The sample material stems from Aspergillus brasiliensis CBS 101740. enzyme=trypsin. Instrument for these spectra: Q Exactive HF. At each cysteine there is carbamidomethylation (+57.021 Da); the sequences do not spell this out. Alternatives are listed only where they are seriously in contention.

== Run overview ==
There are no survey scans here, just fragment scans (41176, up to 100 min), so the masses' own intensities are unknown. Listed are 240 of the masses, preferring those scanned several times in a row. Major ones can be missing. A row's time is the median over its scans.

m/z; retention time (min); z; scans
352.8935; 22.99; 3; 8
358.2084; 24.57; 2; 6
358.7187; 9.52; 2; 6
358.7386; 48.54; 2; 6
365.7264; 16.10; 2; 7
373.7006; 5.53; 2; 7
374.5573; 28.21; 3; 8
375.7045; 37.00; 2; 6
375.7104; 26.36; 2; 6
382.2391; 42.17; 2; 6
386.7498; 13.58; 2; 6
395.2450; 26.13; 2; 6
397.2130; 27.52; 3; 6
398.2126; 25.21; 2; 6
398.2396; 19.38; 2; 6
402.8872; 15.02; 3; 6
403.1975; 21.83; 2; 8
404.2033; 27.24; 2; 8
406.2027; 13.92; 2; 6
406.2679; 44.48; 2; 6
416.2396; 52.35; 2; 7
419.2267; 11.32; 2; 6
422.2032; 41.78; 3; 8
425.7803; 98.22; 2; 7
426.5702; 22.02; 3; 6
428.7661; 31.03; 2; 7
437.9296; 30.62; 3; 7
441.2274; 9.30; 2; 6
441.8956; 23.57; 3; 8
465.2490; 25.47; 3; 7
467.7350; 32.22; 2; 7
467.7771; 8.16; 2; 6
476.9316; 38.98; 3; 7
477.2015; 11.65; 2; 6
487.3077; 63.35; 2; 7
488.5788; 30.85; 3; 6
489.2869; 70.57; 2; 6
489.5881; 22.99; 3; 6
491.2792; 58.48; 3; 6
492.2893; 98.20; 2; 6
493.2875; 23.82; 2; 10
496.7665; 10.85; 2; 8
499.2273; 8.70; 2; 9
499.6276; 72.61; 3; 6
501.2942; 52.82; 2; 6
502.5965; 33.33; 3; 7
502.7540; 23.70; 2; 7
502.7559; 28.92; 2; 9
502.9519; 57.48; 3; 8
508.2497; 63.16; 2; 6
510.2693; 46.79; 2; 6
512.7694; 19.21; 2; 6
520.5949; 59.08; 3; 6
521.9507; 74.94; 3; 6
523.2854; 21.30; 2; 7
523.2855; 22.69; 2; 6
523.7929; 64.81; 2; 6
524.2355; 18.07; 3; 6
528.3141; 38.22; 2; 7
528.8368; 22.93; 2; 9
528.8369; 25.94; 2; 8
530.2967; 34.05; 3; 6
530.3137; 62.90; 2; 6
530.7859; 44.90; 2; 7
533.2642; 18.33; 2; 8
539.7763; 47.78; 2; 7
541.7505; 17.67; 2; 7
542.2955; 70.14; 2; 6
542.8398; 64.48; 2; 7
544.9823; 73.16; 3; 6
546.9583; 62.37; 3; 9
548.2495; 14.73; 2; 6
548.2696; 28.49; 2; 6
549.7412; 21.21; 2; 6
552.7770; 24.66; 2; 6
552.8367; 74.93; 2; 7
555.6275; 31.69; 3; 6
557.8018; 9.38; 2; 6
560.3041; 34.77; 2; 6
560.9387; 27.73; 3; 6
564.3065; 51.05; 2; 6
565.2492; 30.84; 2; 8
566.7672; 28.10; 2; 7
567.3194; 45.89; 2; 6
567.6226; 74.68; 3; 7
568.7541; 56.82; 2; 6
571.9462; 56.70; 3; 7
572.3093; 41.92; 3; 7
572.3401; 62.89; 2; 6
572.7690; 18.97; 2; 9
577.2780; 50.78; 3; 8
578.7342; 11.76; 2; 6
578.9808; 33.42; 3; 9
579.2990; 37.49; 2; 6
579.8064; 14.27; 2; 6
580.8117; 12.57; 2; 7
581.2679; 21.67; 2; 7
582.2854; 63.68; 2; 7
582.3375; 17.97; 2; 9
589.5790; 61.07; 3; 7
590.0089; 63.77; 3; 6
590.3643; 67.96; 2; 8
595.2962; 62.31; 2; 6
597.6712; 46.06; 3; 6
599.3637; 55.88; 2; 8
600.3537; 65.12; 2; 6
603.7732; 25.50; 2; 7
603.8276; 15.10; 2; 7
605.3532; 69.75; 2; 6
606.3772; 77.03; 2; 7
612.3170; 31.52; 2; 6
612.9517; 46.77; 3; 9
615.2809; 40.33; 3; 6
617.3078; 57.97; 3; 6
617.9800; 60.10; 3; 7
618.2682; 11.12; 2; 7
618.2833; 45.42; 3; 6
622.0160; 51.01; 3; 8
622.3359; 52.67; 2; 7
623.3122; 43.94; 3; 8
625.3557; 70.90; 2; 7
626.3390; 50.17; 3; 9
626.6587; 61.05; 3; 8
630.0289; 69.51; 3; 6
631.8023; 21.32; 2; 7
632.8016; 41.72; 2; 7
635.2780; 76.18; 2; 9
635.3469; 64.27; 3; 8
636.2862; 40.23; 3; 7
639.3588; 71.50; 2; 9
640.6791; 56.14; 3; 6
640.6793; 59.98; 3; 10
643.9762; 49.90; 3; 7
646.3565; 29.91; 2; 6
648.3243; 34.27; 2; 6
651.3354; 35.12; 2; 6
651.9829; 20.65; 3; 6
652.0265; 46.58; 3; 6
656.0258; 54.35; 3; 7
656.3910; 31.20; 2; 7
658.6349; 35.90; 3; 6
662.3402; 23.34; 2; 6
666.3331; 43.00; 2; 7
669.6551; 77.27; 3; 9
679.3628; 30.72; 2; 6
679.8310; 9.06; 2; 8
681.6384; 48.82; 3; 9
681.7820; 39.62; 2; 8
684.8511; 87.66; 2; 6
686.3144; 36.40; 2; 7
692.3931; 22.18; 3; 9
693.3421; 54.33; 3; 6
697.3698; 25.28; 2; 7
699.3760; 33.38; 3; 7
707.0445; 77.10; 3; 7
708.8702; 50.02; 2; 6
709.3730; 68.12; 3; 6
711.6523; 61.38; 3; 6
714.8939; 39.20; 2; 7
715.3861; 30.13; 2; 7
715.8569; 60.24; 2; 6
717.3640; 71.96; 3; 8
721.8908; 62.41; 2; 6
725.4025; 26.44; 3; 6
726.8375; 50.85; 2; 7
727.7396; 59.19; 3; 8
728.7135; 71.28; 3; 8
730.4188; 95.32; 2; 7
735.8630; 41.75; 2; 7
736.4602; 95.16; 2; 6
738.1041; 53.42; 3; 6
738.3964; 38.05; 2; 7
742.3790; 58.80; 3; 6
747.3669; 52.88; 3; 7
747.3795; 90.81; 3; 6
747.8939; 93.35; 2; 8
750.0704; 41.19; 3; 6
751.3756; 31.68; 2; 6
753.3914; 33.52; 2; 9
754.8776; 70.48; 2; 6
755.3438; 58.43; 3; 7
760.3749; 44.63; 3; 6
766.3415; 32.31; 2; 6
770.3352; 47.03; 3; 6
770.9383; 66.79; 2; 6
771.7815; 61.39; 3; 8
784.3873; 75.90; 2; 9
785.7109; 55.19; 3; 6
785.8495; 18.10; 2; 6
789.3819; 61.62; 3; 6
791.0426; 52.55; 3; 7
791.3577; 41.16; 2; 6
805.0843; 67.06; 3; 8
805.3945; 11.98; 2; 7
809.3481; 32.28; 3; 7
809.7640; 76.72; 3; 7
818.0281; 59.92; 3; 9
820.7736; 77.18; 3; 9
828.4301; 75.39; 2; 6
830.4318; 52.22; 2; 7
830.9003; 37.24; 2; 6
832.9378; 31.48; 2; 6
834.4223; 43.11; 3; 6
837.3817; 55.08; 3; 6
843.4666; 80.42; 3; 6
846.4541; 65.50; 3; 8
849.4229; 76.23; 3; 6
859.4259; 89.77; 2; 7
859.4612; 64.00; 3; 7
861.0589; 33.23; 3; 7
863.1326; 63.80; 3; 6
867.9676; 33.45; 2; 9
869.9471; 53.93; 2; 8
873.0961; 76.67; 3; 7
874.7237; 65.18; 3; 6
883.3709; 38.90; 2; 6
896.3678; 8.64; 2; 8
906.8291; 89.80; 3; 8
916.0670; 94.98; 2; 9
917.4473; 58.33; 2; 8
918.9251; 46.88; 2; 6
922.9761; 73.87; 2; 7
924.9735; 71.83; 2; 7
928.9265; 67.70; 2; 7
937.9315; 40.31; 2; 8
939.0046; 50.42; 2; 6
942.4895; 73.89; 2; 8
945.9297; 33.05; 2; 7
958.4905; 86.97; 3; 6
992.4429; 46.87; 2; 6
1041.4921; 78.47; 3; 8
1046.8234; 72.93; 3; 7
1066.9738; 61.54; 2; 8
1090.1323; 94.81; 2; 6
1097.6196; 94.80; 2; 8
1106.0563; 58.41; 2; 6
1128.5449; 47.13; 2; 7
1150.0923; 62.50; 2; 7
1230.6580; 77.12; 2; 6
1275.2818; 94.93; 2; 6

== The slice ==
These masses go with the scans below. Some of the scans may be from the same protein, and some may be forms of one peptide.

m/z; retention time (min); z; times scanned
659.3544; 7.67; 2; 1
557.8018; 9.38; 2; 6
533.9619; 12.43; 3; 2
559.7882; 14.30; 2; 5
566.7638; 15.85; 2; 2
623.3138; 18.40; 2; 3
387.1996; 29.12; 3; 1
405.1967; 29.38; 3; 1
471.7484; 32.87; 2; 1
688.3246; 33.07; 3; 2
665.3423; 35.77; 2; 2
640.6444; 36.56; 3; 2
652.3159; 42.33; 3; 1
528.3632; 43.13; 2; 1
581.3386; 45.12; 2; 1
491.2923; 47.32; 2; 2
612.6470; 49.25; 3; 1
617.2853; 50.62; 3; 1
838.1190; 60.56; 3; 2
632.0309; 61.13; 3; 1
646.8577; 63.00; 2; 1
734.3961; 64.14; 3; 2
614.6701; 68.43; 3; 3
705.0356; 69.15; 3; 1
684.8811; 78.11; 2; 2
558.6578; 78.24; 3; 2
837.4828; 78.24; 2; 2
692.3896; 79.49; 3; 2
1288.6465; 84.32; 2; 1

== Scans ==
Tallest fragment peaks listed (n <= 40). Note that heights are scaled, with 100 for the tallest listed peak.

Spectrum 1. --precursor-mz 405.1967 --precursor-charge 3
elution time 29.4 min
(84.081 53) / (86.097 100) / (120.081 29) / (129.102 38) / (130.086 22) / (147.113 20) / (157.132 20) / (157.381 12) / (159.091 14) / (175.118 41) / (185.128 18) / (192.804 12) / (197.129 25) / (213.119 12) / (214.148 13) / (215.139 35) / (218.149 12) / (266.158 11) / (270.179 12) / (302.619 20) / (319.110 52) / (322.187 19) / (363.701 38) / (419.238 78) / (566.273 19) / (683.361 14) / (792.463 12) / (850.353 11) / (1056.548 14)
Match: unassigned

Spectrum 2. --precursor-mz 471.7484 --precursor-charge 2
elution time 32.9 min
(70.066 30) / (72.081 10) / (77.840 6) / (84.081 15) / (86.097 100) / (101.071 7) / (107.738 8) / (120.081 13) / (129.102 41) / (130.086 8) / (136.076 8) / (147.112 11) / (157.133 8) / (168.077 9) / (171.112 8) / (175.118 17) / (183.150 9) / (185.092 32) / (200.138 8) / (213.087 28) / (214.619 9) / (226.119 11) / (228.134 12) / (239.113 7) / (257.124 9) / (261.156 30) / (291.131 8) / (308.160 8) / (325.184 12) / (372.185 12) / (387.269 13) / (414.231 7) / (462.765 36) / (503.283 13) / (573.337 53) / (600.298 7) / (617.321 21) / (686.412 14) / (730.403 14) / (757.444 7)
Match: DPLNLENK, probability 0.99
Fragment ions: {"y_1": 147.112, "y_2": 261.156, "y_4": 503.283, "y_5": 617.321, "y_6": 730.403, "y_7++": 414.231, "b_2": 213.087, "y_1-H2O": 129.102, "y_1-NH3": 130.086, "y_3-H2O": 372.185, "y_5-NH3": 600.298, "b_3-H2O": 308.160, "a_2": 185.092, "int(LN-CO)": 200.138, "int(LN)": 228.134, "int(PLN)": 325.184, "immonium P": 70.066, "immonium K-NH3": 84.081, "immonium L/I": 86.097}

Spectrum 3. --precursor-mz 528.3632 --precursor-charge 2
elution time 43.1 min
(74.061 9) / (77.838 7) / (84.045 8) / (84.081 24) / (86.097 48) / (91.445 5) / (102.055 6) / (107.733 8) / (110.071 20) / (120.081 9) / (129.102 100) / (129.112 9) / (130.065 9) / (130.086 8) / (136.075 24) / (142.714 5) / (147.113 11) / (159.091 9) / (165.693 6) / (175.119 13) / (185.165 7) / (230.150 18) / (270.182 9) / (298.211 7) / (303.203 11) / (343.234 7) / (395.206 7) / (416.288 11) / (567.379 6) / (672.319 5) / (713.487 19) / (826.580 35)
Match: TKLAIILGVK, probability 0.99
Fragment ions: {"y_1": 147.113, "y_3": 303.203, "y_4": 416.288, "y_7": 713.487, "y_8": 826.580, "b_2": 230.150, "b_3": 343.234, "y_1-H2O": 129.102, "y_1-NH3": 130.086, "a_1": 74.061, "int(LGV)": 270.182, "int(LAI)": 298.211, "immonium K-NH3": 84.081, "immonium L/I": 86.097}

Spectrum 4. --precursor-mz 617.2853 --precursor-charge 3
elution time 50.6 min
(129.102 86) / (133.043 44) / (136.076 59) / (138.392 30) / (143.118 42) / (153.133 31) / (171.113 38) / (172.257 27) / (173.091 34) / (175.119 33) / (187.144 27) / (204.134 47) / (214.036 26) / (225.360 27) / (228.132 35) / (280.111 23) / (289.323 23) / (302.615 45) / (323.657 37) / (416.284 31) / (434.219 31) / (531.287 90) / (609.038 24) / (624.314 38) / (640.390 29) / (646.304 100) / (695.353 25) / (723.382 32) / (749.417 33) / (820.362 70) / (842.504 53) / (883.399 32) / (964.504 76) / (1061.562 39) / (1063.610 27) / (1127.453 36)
Match: SKGFGFVCFSSPDEASK, probability 0.90
Fragment ions: {"y_4": 434.219, "y_6": 646.304, "y_6++": 323.657, "y_8": 820.362, "y_10": 1127.453, "b_6": 624.314, "b_7": 723.382, "b_8": 883.399, "y_1-H2O": 129.102, "immonium C(cam)": 133.043}

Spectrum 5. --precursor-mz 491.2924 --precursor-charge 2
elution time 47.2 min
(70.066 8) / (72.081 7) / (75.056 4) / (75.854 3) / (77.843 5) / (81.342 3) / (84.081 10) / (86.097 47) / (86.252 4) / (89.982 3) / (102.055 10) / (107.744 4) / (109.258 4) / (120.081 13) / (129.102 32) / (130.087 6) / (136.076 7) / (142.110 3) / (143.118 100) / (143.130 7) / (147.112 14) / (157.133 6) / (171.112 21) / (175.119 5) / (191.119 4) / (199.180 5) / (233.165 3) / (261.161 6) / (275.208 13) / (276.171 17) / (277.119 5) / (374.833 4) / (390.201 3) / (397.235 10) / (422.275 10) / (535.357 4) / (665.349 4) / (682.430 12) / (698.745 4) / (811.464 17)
Match: GIEFLFKK, probability 0.99
Fragment ions: {"y_1": 147.112, "y_2": 275.208, "y_3": 422.275, "y_4": 535.357, "y_5": 682.430, "y_6": 811.464, "b_2": 171.112, "y_1-H2O": 129.102, "y_1-NH3": 130.087, "y_6-H2O++": 397.235, "a_2": 143.118, "int(FL-CO)": 233.165, "int(FL)": 261.161, "int(FK)": 276.171, "int(EF)": 277.119, "int(IEF)": 390.201, "immonium K-NH3": 84.081, "immonium L/I": 86.097, "immonium E": 102.055, "immonium F": 120.081}

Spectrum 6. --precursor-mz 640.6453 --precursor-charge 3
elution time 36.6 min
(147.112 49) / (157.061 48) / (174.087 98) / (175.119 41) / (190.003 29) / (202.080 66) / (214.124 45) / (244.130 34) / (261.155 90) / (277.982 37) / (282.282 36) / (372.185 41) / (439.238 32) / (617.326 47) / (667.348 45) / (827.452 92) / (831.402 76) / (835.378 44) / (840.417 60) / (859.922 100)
Against scan 2, this peptide measures about 977.43 Da heavier. Recurring here: scan 2's y_1, y_2 and y_5.
Match: NSGGGSQFSRDPLNLENK, probability 0.90
Fragment ions: {"y_1": 147.112, "y_2": 261.155, "y_5": 617.326, "y_7": 827.452, "y_15++": 831.402, "y_16++": 859.922, "b_2": 202.080, "y_2-NH3": 244.130, "y_3-H2O": 372.185, "a_2": 174.087}

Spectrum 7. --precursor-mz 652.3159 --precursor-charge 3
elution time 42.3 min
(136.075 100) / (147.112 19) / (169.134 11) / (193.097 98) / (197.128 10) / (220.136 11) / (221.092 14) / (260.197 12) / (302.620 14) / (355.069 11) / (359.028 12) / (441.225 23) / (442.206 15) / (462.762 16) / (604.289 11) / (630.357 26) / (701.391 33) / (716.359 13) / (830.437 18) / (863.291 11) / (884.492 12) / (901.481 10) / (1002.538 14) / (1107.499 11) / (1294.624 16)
Match: GYGFVHYETAEAANNAIK, probability 0.99
Fragment ions: {"y_1": 147.112, "y_2": 260.197, "y_6": 630.357, "y_7": 701.391, "y_8": 830.437, "y_9": 901.481, "y_10": 1002.538, "y_12": 1294.624, "y_13++": 716.359, "b_2": 221.092, "b_10-H2O": 1107.499, "a_2": 193.097, "int(GFVH)": 441.225, "immonium Y": 136.075}

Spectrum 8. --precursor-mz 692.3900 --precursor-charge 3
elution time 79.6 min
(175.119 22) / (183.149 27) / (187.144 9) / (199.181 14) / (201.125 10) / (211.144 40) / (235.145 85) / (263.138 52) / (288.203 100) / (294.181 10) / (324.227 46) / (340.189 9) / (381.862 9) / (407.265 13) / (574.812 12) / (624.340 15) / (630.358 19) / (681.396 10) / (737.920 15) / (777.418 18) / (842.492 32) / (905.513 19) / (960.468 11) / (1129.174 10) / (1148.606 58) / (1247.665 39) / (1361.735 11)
Match: VYEPLLIVGADKFAGVDIR, probability 0.99
Fragment ions: {"y_1": 175.119, "y_2": 288.203, "y_6": 630.358, "y_7": 777.418, "y_8": 905.513, "y_11": 1148.606, "y_11++": 574.812, "y_12": 1247.665, "y_12++": 624.340, "y_16++": 842.492, "b_2": 263.138, "a_2": 235.145, "int(PL-CO)": 183.149, "int(PL)": 211.144, "int(PLL)": 324.227}

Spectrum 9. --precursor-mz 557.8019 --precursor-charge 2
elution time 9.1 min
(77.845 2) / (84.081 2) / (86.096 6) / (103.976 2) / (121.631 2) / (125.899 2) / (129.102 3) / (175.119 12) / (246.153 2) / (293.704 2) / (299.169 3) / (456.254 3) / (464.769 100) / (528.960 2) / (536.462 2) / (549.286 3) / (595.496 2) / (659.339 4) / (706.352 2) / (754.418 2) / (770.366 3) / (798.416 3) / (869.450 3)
Match: ADIRENAVAR, probability 0.99
Fragment ions: {"y_1": 175.119, "y_2": 246.153, "y_6": 659.339, "y_8++": 464.769, "b_4": 456.254, "b_7": 770.366, "b_8": 869.450, "y_7-NH3": 798.416, "precursor-NH3++": 549.286, "immonium L/I": 86.096}

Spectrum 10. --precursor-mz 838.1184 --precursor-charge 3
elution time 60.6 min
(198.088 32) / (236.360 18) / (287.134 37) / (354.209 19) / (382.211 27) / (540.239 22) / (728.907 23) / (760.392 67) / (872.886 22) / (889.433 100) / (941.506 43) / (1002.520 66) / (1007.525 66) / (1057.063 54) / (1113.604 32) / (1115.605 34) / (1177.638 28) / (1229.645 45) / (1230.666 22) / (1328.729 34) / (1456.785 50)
Match: GTGALVDQNTVKVNLLEGGEQTLR, probability 0.90
Fragment ions: {"y_7": 760.392, "y_8": 889.433, "y_9": 1002.520, "y_10": 1115.605, "y_11": 1229.645, "y_13++": 728.907, "y_18++": 1007.525, "y_19++": 1057.063, "y_20++": 1113.604, "y_22++": 1177.638, "b_4": 287.134, "y_17-NH3++": 941.506, "b_3-H2O": 198.088, "b_5-H2O": 382.211}

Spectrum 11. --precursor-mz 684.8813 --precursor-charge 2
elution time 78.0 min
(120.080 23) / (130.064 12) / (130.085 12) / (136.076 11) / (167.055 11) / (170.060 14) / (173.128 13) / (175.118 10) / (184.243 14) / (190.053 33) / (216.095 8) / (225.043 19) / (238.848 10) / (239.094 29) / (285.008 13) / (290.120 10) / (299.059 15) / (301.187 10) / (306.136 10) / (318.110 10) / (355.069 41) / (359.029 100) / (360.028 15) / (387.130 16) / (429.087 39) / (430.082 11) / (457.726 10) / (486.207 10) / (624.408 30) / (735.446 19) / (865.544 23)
Match: (ac)-M(ox)QSVLQPILGPK, probability 0.90
Fragment ions: {"y_3": 301.187, "y_6": 624.408, "y_8": 865.544, "b_1": 190.053, "b_2": 318.110, "y_1-NH3": 130.085, "y_7-NH3": 735.446, "b_3-H2O": 387.130, "b_4-H2O": 486.207}

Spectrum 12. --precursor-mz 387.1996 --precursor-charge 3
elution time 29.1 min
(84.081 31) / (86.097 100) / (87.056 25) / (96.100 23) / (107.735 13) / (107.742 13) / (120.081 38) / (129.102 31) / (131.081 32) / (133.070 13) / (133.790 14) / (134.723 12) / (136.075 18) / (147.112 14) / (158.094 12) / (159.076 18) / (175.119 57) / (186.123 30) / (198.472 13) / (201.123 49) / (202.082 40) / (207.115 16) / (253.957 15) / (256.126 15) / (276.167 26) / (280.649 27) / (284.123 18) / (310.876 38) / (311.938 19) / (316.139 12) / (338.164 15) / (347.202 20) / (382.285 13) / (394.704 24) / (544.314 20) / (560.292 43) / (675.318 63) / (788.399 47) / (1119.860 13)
Match: ASNVLDFHTR, probability 0.99
Fragment ions: {"y_1": 175.119, "y_2": 276.167, "y_3++": 207.115, "y_4": 560.292, "y_4++": 280.649, "y_5": 675.318, "y_5++": 338.164, "y_6": 788.399, "y_6++": 394.704, "b_2": 159.076, "y_1-NH3": 158.094, "a_2": 131.081, "int(SN)": 202.082, "immonium L/I": 86.097, "immonium N": 87.056, "immonium F": 120.081}

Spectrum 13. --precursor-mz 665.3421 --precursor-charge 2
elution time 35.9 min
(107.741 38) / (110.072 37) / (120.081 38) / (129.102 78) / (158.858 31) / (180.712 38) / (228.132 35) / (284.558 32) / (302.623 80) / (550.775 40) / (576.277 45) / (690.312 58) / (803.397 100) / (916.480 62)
Match: GEGGLLLNSEGQR, probability 0.90
Fragment ions: {"y_5": 576.277, "y_6": 690.312, "y_7": 803.397, "y_8": 916.480, "int(GGL)": 228.132}

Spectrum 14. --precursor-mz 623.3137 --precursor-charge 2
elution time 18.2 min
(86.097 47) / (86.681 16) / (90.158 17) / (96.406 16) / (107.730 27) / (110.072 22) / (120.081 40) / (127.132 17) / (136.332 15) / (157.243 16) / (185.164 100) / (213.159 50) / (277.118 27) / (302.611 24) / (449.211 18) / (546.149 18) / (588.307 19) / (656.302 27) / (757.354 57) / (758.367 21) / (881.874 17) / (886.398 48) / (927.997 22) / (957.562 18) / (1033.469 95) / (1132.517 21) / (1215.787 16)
Match: IVFETSEQHR, probability 0.99
Fragment ions: {"y_5": 656.302, "y_6": 757.354, "y_7": 886.398, "y_8": 1033.469, "y_9": 1132.517, "b_2": 213.159, "a_2": 185.164, "int(FE)": 277.118, "immonium L/I": 86.097, "immonium H": 110.072, "immonium F": 120.081}

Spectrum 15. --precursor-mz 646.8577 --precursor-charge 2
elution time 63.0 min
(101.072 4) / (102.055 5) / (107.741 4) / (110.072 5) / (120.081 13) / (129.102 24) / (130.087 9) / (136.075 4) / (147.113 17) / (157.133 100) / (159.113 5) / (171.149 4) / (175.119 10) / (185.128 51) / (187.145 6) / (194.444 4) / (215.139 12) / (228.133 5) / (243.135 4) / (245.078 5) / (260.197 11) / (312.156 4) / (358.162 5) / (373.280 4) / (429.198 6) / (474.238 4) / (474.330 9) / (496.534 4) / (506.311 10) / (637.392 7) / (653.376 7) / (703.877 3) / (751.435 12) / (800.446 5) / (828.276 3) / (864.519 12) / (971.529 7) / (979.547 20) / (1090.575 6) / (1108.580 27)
Match: ALEDLNYTLIK, probability 0.99
Fragment ions: {"y_1": 147.113, "y_2": 260.197, "y_3": 373.280, "y_4": 474.330, "y_5": 637.392, "y_6": 751.435, "y_7": 864.519, "y_8": 979.547, "y_9": 1108.580, "b_2": 185.128, "b_4": 429.198, "y_1-H2O": 129.102, "y_1-NH3": 130.087, "y_9-H2O": 1090.575, "a_2": 157.133, "int(TL-CO)": 187.145, "int(TL)": 215.139, "int(LN)": 228.133, "int(LE)": 243.135, "int(ED)": 245.078, "int(LED)": 358.162, "immonium E": 102.055, "immonium Y": 136.075}

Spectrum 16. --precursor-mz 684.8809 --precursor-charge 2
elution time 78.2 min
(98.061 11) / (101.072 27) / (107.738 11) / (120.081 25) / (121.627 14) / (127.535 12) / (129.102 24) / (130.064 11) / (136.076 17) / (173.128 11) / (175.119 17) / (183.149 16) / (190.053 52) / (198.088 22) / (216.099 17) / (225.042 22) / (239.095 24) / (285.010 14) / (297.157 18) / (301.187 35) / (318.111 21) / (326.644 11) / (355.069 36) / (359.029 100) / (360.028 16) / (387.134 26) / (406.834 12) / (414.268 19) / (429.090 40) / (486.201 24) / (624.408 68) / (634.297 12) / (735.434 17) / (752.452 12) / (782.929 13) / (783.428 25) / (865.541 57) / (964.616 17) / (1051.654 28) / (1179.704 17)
The same precursor as scan 11 and at about the same time. Recurring here: that scan's b_1, b_2, y_3, y_6 and y_8.
Match: (ac)-M(ox)QSVLQPILGPK, probability 0.99
Fragment ions: {"y_3": 301.187, "y_4": 414.268, "y_6": 624.408, "y_7": 752.452, "y_8": 865.541, "y_9": 964.616, "y_10": 1051.654, "y_11": 1179.704, "b_1": 190.053, "b_2": 318.111, "y_1-H2O": 129.102, "y_7-NH3": 735.434, "b_3-H2O": 387.134, "b_4-H2O": 486.201, "int(QS-H2O)": 198.088, "int(QS)": 216.099, "immonium Q": 101.072}

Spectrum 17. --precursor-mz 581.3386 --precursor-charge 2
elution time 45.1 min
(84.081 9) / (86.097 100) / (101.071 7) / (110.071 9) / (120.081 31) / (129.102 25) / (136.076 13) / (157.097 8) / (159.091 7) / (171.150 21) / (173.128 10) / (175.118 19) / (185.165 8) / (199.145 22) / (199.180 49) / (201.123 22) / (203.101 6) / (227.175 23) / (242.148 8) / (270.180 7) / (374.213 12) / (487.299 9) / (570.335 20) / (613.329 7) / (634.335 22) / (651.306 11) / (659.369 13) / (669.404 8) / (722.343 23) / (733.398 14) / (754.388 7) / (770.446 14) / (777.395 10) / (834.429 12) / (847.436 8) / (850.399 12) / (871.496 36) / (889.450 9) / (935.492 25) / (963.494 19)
Match: LLTTVM(ox)LAAGR, probability 0.99
Fragment ions: {"y_1": 175.118, "y_4": 374.213, "y_5": 487.299, "y_6": 634.335, "y_7": 733.398, "y_9": 935.492, "b_2": 227.175, "y_6-CH4SO": 570.335, "y_7-CH4SO": 669.404, "y_9-CH4SO": 871.496, "b_7-H2O": 770.446, "a_2": 199.180, "int(TV-CO)": 173.128, "int(TV)": 201.123, "int(TT)": 203.101, "immonium L/I": 86.097}

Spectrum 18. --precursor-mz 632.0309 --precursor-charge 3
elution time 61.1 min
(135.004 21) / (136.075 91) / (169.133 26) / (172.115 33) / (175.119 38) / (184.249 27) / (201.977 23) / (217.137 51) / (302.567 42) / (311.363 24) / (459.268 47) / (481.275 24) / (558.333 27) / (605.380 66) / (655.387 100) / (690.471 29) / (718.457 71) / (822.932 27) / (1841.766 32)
Match: GAHLLLIPSYATPVAAAAR selected as M+2, probability 0.90
Fragment ions: {"y_1": 175.119, "y_5": 459.268, "y_6": 558.333, "y_7": 655.387, "b_6": 605.380, "b_7": 718.457, "int(PVAAAA)": 481.275, "immonium Y": 136.075}

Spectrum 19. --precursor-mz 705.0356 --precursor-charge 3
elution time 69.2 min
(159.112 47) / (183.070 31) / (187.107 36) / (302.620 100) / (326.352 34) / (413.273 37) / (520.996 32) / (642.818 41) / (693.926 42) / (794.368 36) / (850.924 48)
Match: SVLLISTDPAHNLSDAFGQK, probability 0.60
Fragment ions: {"y_12++": 642.818, "y_15++": 794.368, "y_16++": 850.924, "b_2": 187.107, "b_4": 413.273, "a_2": 159.112}

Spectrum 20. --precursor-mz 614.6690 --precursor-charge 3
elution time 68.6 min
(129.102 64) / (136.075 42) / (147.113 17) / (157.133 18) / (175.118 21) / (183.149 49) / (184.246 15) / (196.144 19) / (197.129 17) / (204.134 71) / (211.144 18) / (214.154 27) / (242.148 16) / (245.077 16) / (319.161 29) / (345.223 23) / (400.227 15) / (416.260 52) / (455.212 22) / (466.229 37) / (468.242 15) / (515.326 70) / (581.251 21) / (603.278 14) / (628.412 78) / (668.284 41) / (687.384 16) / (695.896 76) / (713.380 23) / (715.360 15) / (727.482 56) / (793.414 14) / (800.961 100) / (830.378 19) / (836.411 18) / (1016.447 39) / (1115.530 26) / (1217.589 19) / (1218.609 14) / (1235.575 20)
Match: GGKEETLDADVVLVAIGR, probability 0.99
Fragment ions: {"y_1": 175.118, "y_3": 345.223, "y_4": 416.260, "y_5": 515.326, "y_6": 628.412, "y_7": 727.482, "b_7": 715.360, "b_8": 830.378, "b_10": 1016.447, "int(AIG)": 242.148}

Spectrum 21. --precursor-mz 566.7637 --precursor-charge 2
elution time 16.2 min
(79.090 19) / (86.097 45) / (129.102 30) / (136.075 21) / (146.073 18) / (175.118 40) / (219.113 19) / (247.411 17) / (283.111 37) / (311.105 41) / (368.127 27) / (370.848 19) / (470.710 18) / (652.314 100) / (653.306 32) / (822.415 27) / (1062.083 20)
Match: M(ox)YGIPENHR, probability 0.99
Fragment ions: {"y_1": 175.118, "y_5": 652.314, "y_7": 822.415, "b_2": 311.105, "b_3": 368.127, "a_2": 283.111, "immonium L/I": 86.097, "immonium Y": 136.075}

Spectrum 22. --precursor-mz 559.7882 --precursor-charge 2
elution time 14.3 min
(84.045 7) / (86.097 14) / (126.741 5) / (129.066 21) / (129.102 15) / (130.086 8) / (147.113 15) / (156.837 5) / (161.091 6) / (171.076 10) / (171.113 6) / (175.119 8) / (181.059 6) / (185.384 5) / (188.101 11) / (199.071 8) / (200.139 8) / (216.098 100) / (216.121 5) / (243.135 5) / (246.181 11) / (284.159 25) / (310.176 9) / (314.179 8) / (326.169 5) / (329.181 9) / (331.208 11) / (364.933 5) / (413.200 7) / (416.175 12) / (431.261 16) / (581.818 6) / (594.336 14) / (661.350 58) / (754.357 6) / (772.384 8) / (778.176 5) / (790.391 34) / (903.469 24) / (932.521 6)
Match: TNLETEGQVK, probability 0.99
Fragment ions: {"y_1": 147.113, "y_2": 246.181, "y_4": 431.261, "y_6": 661.350, "y_7": 790.391, "y_8": 903.469, "b_2": 216.098, "b_3": 329.181, "y_1-H2O": 129.102, "y_1-NH3": 130.086, "y_7-H2O": 772.384, "b_2-NH3": 199.071, "a_2": 188.101, "int(LE)": 243.135, "int(TEGQ)": 416.175, "immonium E-H2O": 84.045, "immonium L/I": 86.097}

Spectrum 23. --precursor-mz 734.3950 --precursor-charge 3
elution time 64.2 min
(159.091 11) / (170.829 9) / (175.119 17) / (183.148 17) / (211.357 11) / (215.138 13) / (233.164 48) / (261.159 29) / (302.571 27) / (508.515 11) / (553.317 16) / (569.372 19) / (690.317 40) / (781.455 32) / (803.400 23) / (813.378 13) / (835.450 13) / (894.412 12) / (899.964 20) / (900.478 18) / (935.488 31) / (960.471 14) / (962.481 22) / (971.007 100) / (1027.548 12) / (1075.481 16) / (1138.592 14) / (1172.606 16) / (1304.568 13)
Match: FLAAEALRGEGGLLLNSEGQR, probability 0.90
Fragment ions: {"y_1": 175.119, "y_6": 690.317, "y_7": 803.400, "y_16++": 835.450, "y_17++": 899.964, "y_18++": 935.488, "y_19++": 971.007, "y_20++": 1027.548, "b_2": 261.159, "b_12": 1172.606, "a_2": 233.164}

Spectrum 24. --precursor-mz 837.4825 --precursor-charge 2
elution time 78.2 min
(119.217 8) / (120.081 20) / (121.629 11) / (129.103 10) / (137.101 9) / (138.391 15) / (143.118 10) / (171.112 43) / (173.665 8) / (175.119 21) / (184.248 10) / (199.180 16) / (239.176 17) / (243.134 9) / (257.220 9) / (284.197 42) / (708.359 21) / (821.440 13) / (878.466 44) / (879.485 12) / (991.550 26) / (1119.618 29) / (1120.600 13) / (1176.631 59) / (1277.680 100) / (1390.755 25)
Match: VALITGGALGIGYEIAR, probability 0.99
Fragment ions: {"y_1": 175.119, "y_6": 708.359, "y_7": 821.440, "y_8": 878.466, "y_9": 991.550, "y_11": 1119.618, "y_12": 1176.631, "y_13": 1277.680, "y_14": 1390.755, "b_2": 171.112, "b_3": 284.197, "a_2": 143.118, "int(EI)": 243.134}

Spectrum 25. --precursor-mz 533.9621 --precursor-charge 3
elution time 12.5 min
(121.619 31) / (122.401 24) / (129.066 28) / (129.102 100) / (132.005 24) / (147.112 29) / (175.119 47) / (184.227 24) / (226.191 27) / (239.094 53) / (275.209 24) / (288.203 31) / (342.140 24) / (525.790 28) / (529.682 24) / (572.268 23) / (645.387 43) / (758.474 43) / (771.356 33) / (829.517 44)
Match: KEEQGQAAIEQIKK, probability 0.90
Fragment ions: {"y_1": 147.112, "y_2": 275.209, "y_5": 645.387, "y_6": 758.474, "y_7": 829.517, "b_5": 572.268, "b_7": 771.356, "y_1-H2O": 129.102}

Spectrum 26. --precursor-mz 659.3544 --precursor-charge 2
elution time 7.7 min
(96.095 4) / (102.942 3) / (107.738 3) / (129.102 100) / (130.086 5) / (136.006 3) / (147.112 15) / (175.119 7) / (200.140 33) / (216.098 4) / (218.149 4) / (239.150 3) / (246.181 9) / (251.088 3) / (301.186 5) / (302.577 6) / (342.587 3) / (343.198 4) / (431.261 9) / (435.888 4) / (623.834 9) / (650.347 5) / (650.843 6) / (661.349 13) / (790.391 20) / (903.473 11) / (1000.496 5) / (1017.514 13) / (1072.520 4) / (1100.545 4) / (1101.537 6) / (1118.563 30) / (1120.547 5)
Compared with scan 22, the neutral mass is about 199.13 Da heavier. The peaks in common include scan 22's y_1, y_2, y_4, y_6, y_7 and y_8.
Match: AKTNLETEGQVK, probability 0.99
Fragment ions: {"y_1": 147.112, "y_2": 246.181, "y_4": 431.261, "y_6": 661.349, "y_7": 790.391, "y_8": 903.473, "y_9": 1017.514, "y_10": 1118.563, "y_11++": 623.834, "b_2": 200.140, "b_3": 301.186, "b_10": 1072.520, "y_1-H2O": 129.102, "y_1-NH3": 130.086, "y_9-NH3": 1000.496, "y_10-H2O": 1100.545, "y_10-NH3": 1101.537, "precursor-H2O++": 650.347, "precursor-NH3++": 650.843, "int(TN)": 216.098}

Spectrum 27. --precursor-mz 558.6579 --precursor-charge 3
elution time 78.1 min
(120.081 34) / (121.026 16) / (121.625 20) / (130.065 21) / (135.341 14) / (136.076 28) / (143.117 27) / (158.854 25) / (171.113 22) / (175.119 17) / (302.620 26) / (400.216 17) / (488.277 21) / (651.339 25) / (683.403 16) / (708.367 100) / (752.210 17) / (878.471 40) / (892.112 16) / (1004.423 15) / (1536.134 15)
The same neutral mass as scan 24, in a different charge state and at about the same time. The peaks in common include scan 24's b_2, y_1, y_6 and y_8.
Match: VALITGGALGIGYEIAR, probability 0.90
Fragment ions: {"y_1": 175.119, "y_4": 488.277, "y_5": 651.339, "y_6": 708.367, "y_8": 878.471, "b_2": 171.113, "b_8": 683.403, "a_2": 143.117, "immonium Y": 136.076}

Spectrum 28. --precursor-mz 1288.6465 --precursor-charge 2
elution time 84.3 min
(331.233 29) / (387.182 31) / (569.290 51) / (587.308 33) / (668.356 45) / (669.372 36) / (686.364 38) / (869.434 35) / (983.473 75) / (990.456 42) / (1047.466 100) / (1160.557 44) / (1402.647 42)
Match: LGSEVTVVEFLNQIGGPGM(ox)DADIAK, probability 0.90
Fragment ions: {"y_3": 331.233, "y_10": 990.456, "y_11": 1047.466, "y_12": 1160.557, "y_14": 1402.647, "b_4": 387.182, "b_6": 587.308, "b_7": 686.364, "y_9-CH4SO": 869.434, "y_11-CH4SO": 983.473, "b_6-H2O": 569.290, "b_7-H2O": 668.356}

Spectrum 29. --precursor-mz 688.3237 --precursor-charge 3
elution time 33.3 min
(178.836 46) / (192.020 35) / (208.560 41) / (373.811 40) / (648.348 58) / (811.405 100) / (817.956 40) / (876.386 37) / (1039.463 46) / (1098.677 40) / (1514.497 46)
Match: RSLGYAYVNYNNTADGER, probability 0.60
Fragment ions: {"y_8": 876.386, "y_9": 1039.463, "b_6": 648.348, "b_7": 811.405}

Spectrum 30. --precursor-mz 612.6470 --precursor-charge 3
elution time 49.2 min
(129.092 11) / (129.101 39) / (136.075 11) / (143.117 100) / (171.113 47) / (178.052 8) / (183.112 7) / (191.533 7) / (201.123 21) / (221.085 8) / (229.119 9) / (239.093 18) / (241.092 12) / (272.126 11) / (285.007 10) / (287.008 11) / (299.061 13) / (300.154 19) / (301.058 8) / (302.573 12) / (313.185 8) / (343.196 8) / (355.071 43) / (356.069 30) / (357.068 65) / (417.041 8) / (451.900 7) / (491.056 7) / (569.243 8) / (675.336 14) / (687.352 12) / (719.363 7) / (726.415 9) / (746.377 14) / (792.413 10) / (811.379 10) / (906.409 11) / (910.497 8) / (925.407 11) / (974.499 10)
Match: GIEVGDVKLNLEQM(ox)M(ox)K, probability 0.90
Fragment ions: {"y_4": 569.243, "y_6": 811.379, "y_7": 925.407, "y_12++": 719.363, "b_2": 171.113, "b_3": 300.154, "y_1-H2O": 129.101, "y_8-CH4SO": 974.499, "a_2": 143.117, "int(VGD)": 272.126, "int(DVK)": 343.196}

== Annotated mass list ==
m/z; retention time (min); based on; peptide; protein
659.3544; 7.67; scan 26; AKTNLETEGQVK; Dihydrolipoyl dehydrogenase (A0A1L9UMB4)
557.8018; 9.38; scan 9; ADIRENAVAR; Ribosomal eL28/Mak16 domain-containing protein (A0A1L9UC31)
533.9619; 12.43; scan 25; KEEQGQAAIEQIKK; Short-chain dehydrogenase (A0A1L9U3Z2)
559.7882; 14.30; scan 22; TNLETEGQVK; Dihydrolipoyl dehydrogenase (A0A1L9UMB4)
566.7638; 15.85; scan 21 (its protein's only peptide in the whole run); M(ox)YGIPENHR; Major facilitator superfamily (MFS) profile domain-containing protein (A0A1L9UFK8) (rests on one peptide)
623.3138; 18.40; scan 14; IVFETSEQHR; Short-chain dehydrogenase (A0A1L9U3Z2)
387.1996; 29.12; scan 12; ASNVLDFHTR; fumarate reductase (NADH) (A0A1L9UJ02)
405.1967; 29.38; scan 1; unknown; -
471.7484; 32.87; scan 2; DPLNLENK; Ribosomal eL28/Mak16 domain-containing protein (A0A1L9UC31)
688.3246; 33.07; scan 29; RSLGYAYVNYNNTADGER (uncertain); Polyadenylate-binding protein (A0A1L9UU64), if the peptide is right
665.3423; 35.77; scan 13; GEGGLLLNSEGQR; fumarate reductase (NADH) (A0A1L9UJ02)
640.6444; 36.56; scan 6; NSGGGSQFSRDPLNLENK; Ribosomal eL28/Mak16 domain-containing protein (A0A1L9UC31)
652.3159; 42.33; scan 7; GYGFVHYETAEAANNAIK; Polyadenylate-binding protein (A0A1L9UU64)
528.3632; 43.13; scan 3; TKLAIILGVK; Short-chain dehydrogenase (A0A1L9U3Z2)
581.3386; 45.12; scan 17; LLTTVM(ox)LAAGR; Short-chain dehydrogenase (A0A1L9U3Z2)
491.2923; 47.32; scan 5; GIEFLFKK; Dihydrolipoyl dehydrogenase (A0A1L9UMB4)
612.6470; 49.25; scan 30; GIEVGDVKLNLEQM(ox)M(ox)K; Dihydrolipoyl dehydrogenase (A0A1L9UMB4)
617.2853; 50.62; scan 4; SKGFGFVCFSSPDEASK; Polyadenylate-binding protein (A0A1L9UU64)
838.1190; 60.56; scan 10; GTGALVDQNTVKVNLLEGGEQTLR; Dihydrolipoyl dehydrogenase (A0A1L9UMB4)
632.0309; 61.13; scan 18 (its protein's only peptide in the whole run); GAHLLLIPSYATPVAAAAR selected as M+2; CN hydrolase domain-containing protein (A0A1L9UNU4) (rests on one peptide)
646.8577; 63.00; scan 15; ALEDLNYTLIK; Polyadenylate-binding protein (A0A1L9UU64)
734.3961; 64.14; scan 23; FLAAEALRGEGGLLLNSEGQR; fumarate reductase (NADH) (A0A1L9UJ02)
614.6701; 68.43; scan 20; GGKEETLDADVVLVAIGR; Dihydrolipoyl dehydrogenase (A0A1L9UMB4)
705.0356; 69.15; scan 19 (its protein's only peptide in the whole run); SVLLISTDPAHNLSDAFGQK (uncertain); ArsA/GET3 Anion-transporting ATPase-like domain-containing protein (A0A1L9UWV0), if the peptide is right (rests on one peptide)
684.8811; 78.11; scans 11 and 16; (ac)-M(ox)QSVLQPILGPK; Short-chain dehydrogenase (A0A1L9U3Z2)
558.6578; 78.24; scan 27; VALITGGALGIGYEIAR; Short-chain dehydrogenase (A0A1L9U3Z2)
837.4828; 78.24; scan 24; VALITGGALGIGYEIAR; Short-chain dehydrogenase (A0A1L9U3Z2)
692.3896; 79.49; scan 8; VYEPLLIVGADKFAGVDIR; 40S ribosomal protein S16 (A0A1L9UX61)
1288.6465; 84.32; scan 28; LGSEVTVVEFLNQIGGPGM(ox)DADIAK; Dihydrolipoyl dehydrogenase (A0A1L9UMB4)

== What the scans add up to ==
- Scans 2, 6 and 9: 3 peptides of Ribosomal eL28/Mak16 domain-containing protein (ASPBRDRAFT_198802, A0A1L9UC31). These scans cover residues 25-42 and 112-121 of its 153 residues.
- Scans 3, 11, 14, 16, 17, 24, 25 and 27: 6 peptides of Short-chain dehydrogenase (ASPBRDRAFT_163630, A0A1L9U3Z2). These scans cover residues 1-12, 22-38, 53-66, 158-167, 195-204 and 248-258 of its 332 residues.
- Scans 4, 7 and 15: 3 peptides of Polyadenylate-binding protein (ASPBRDRAFT_119992, A0A1L9UU64). These scans cover residues 109-119, 181-198 and 429-445 of its 761 residues. Scan 29 may belong here too.
- Scans 5, 10, 20, 22, 26, 28 and 30: 7 peptides of Dihydrolipoyl dehydrogenase (ASPBRDRAFT_195411, A0A1L9UMB4). These scans cover residues 117-132, 144-151, 159-182, 242-266, 304-321 and 435-446 of its 514 residues.
- Scans 12, 13 and 23: 3 peptides of fumarate reductase (NADH) (ASPBRDRAFT_43079, A0A1L9UJ02). These scans cover residues 133-153 and 187-196 of its 500 residues.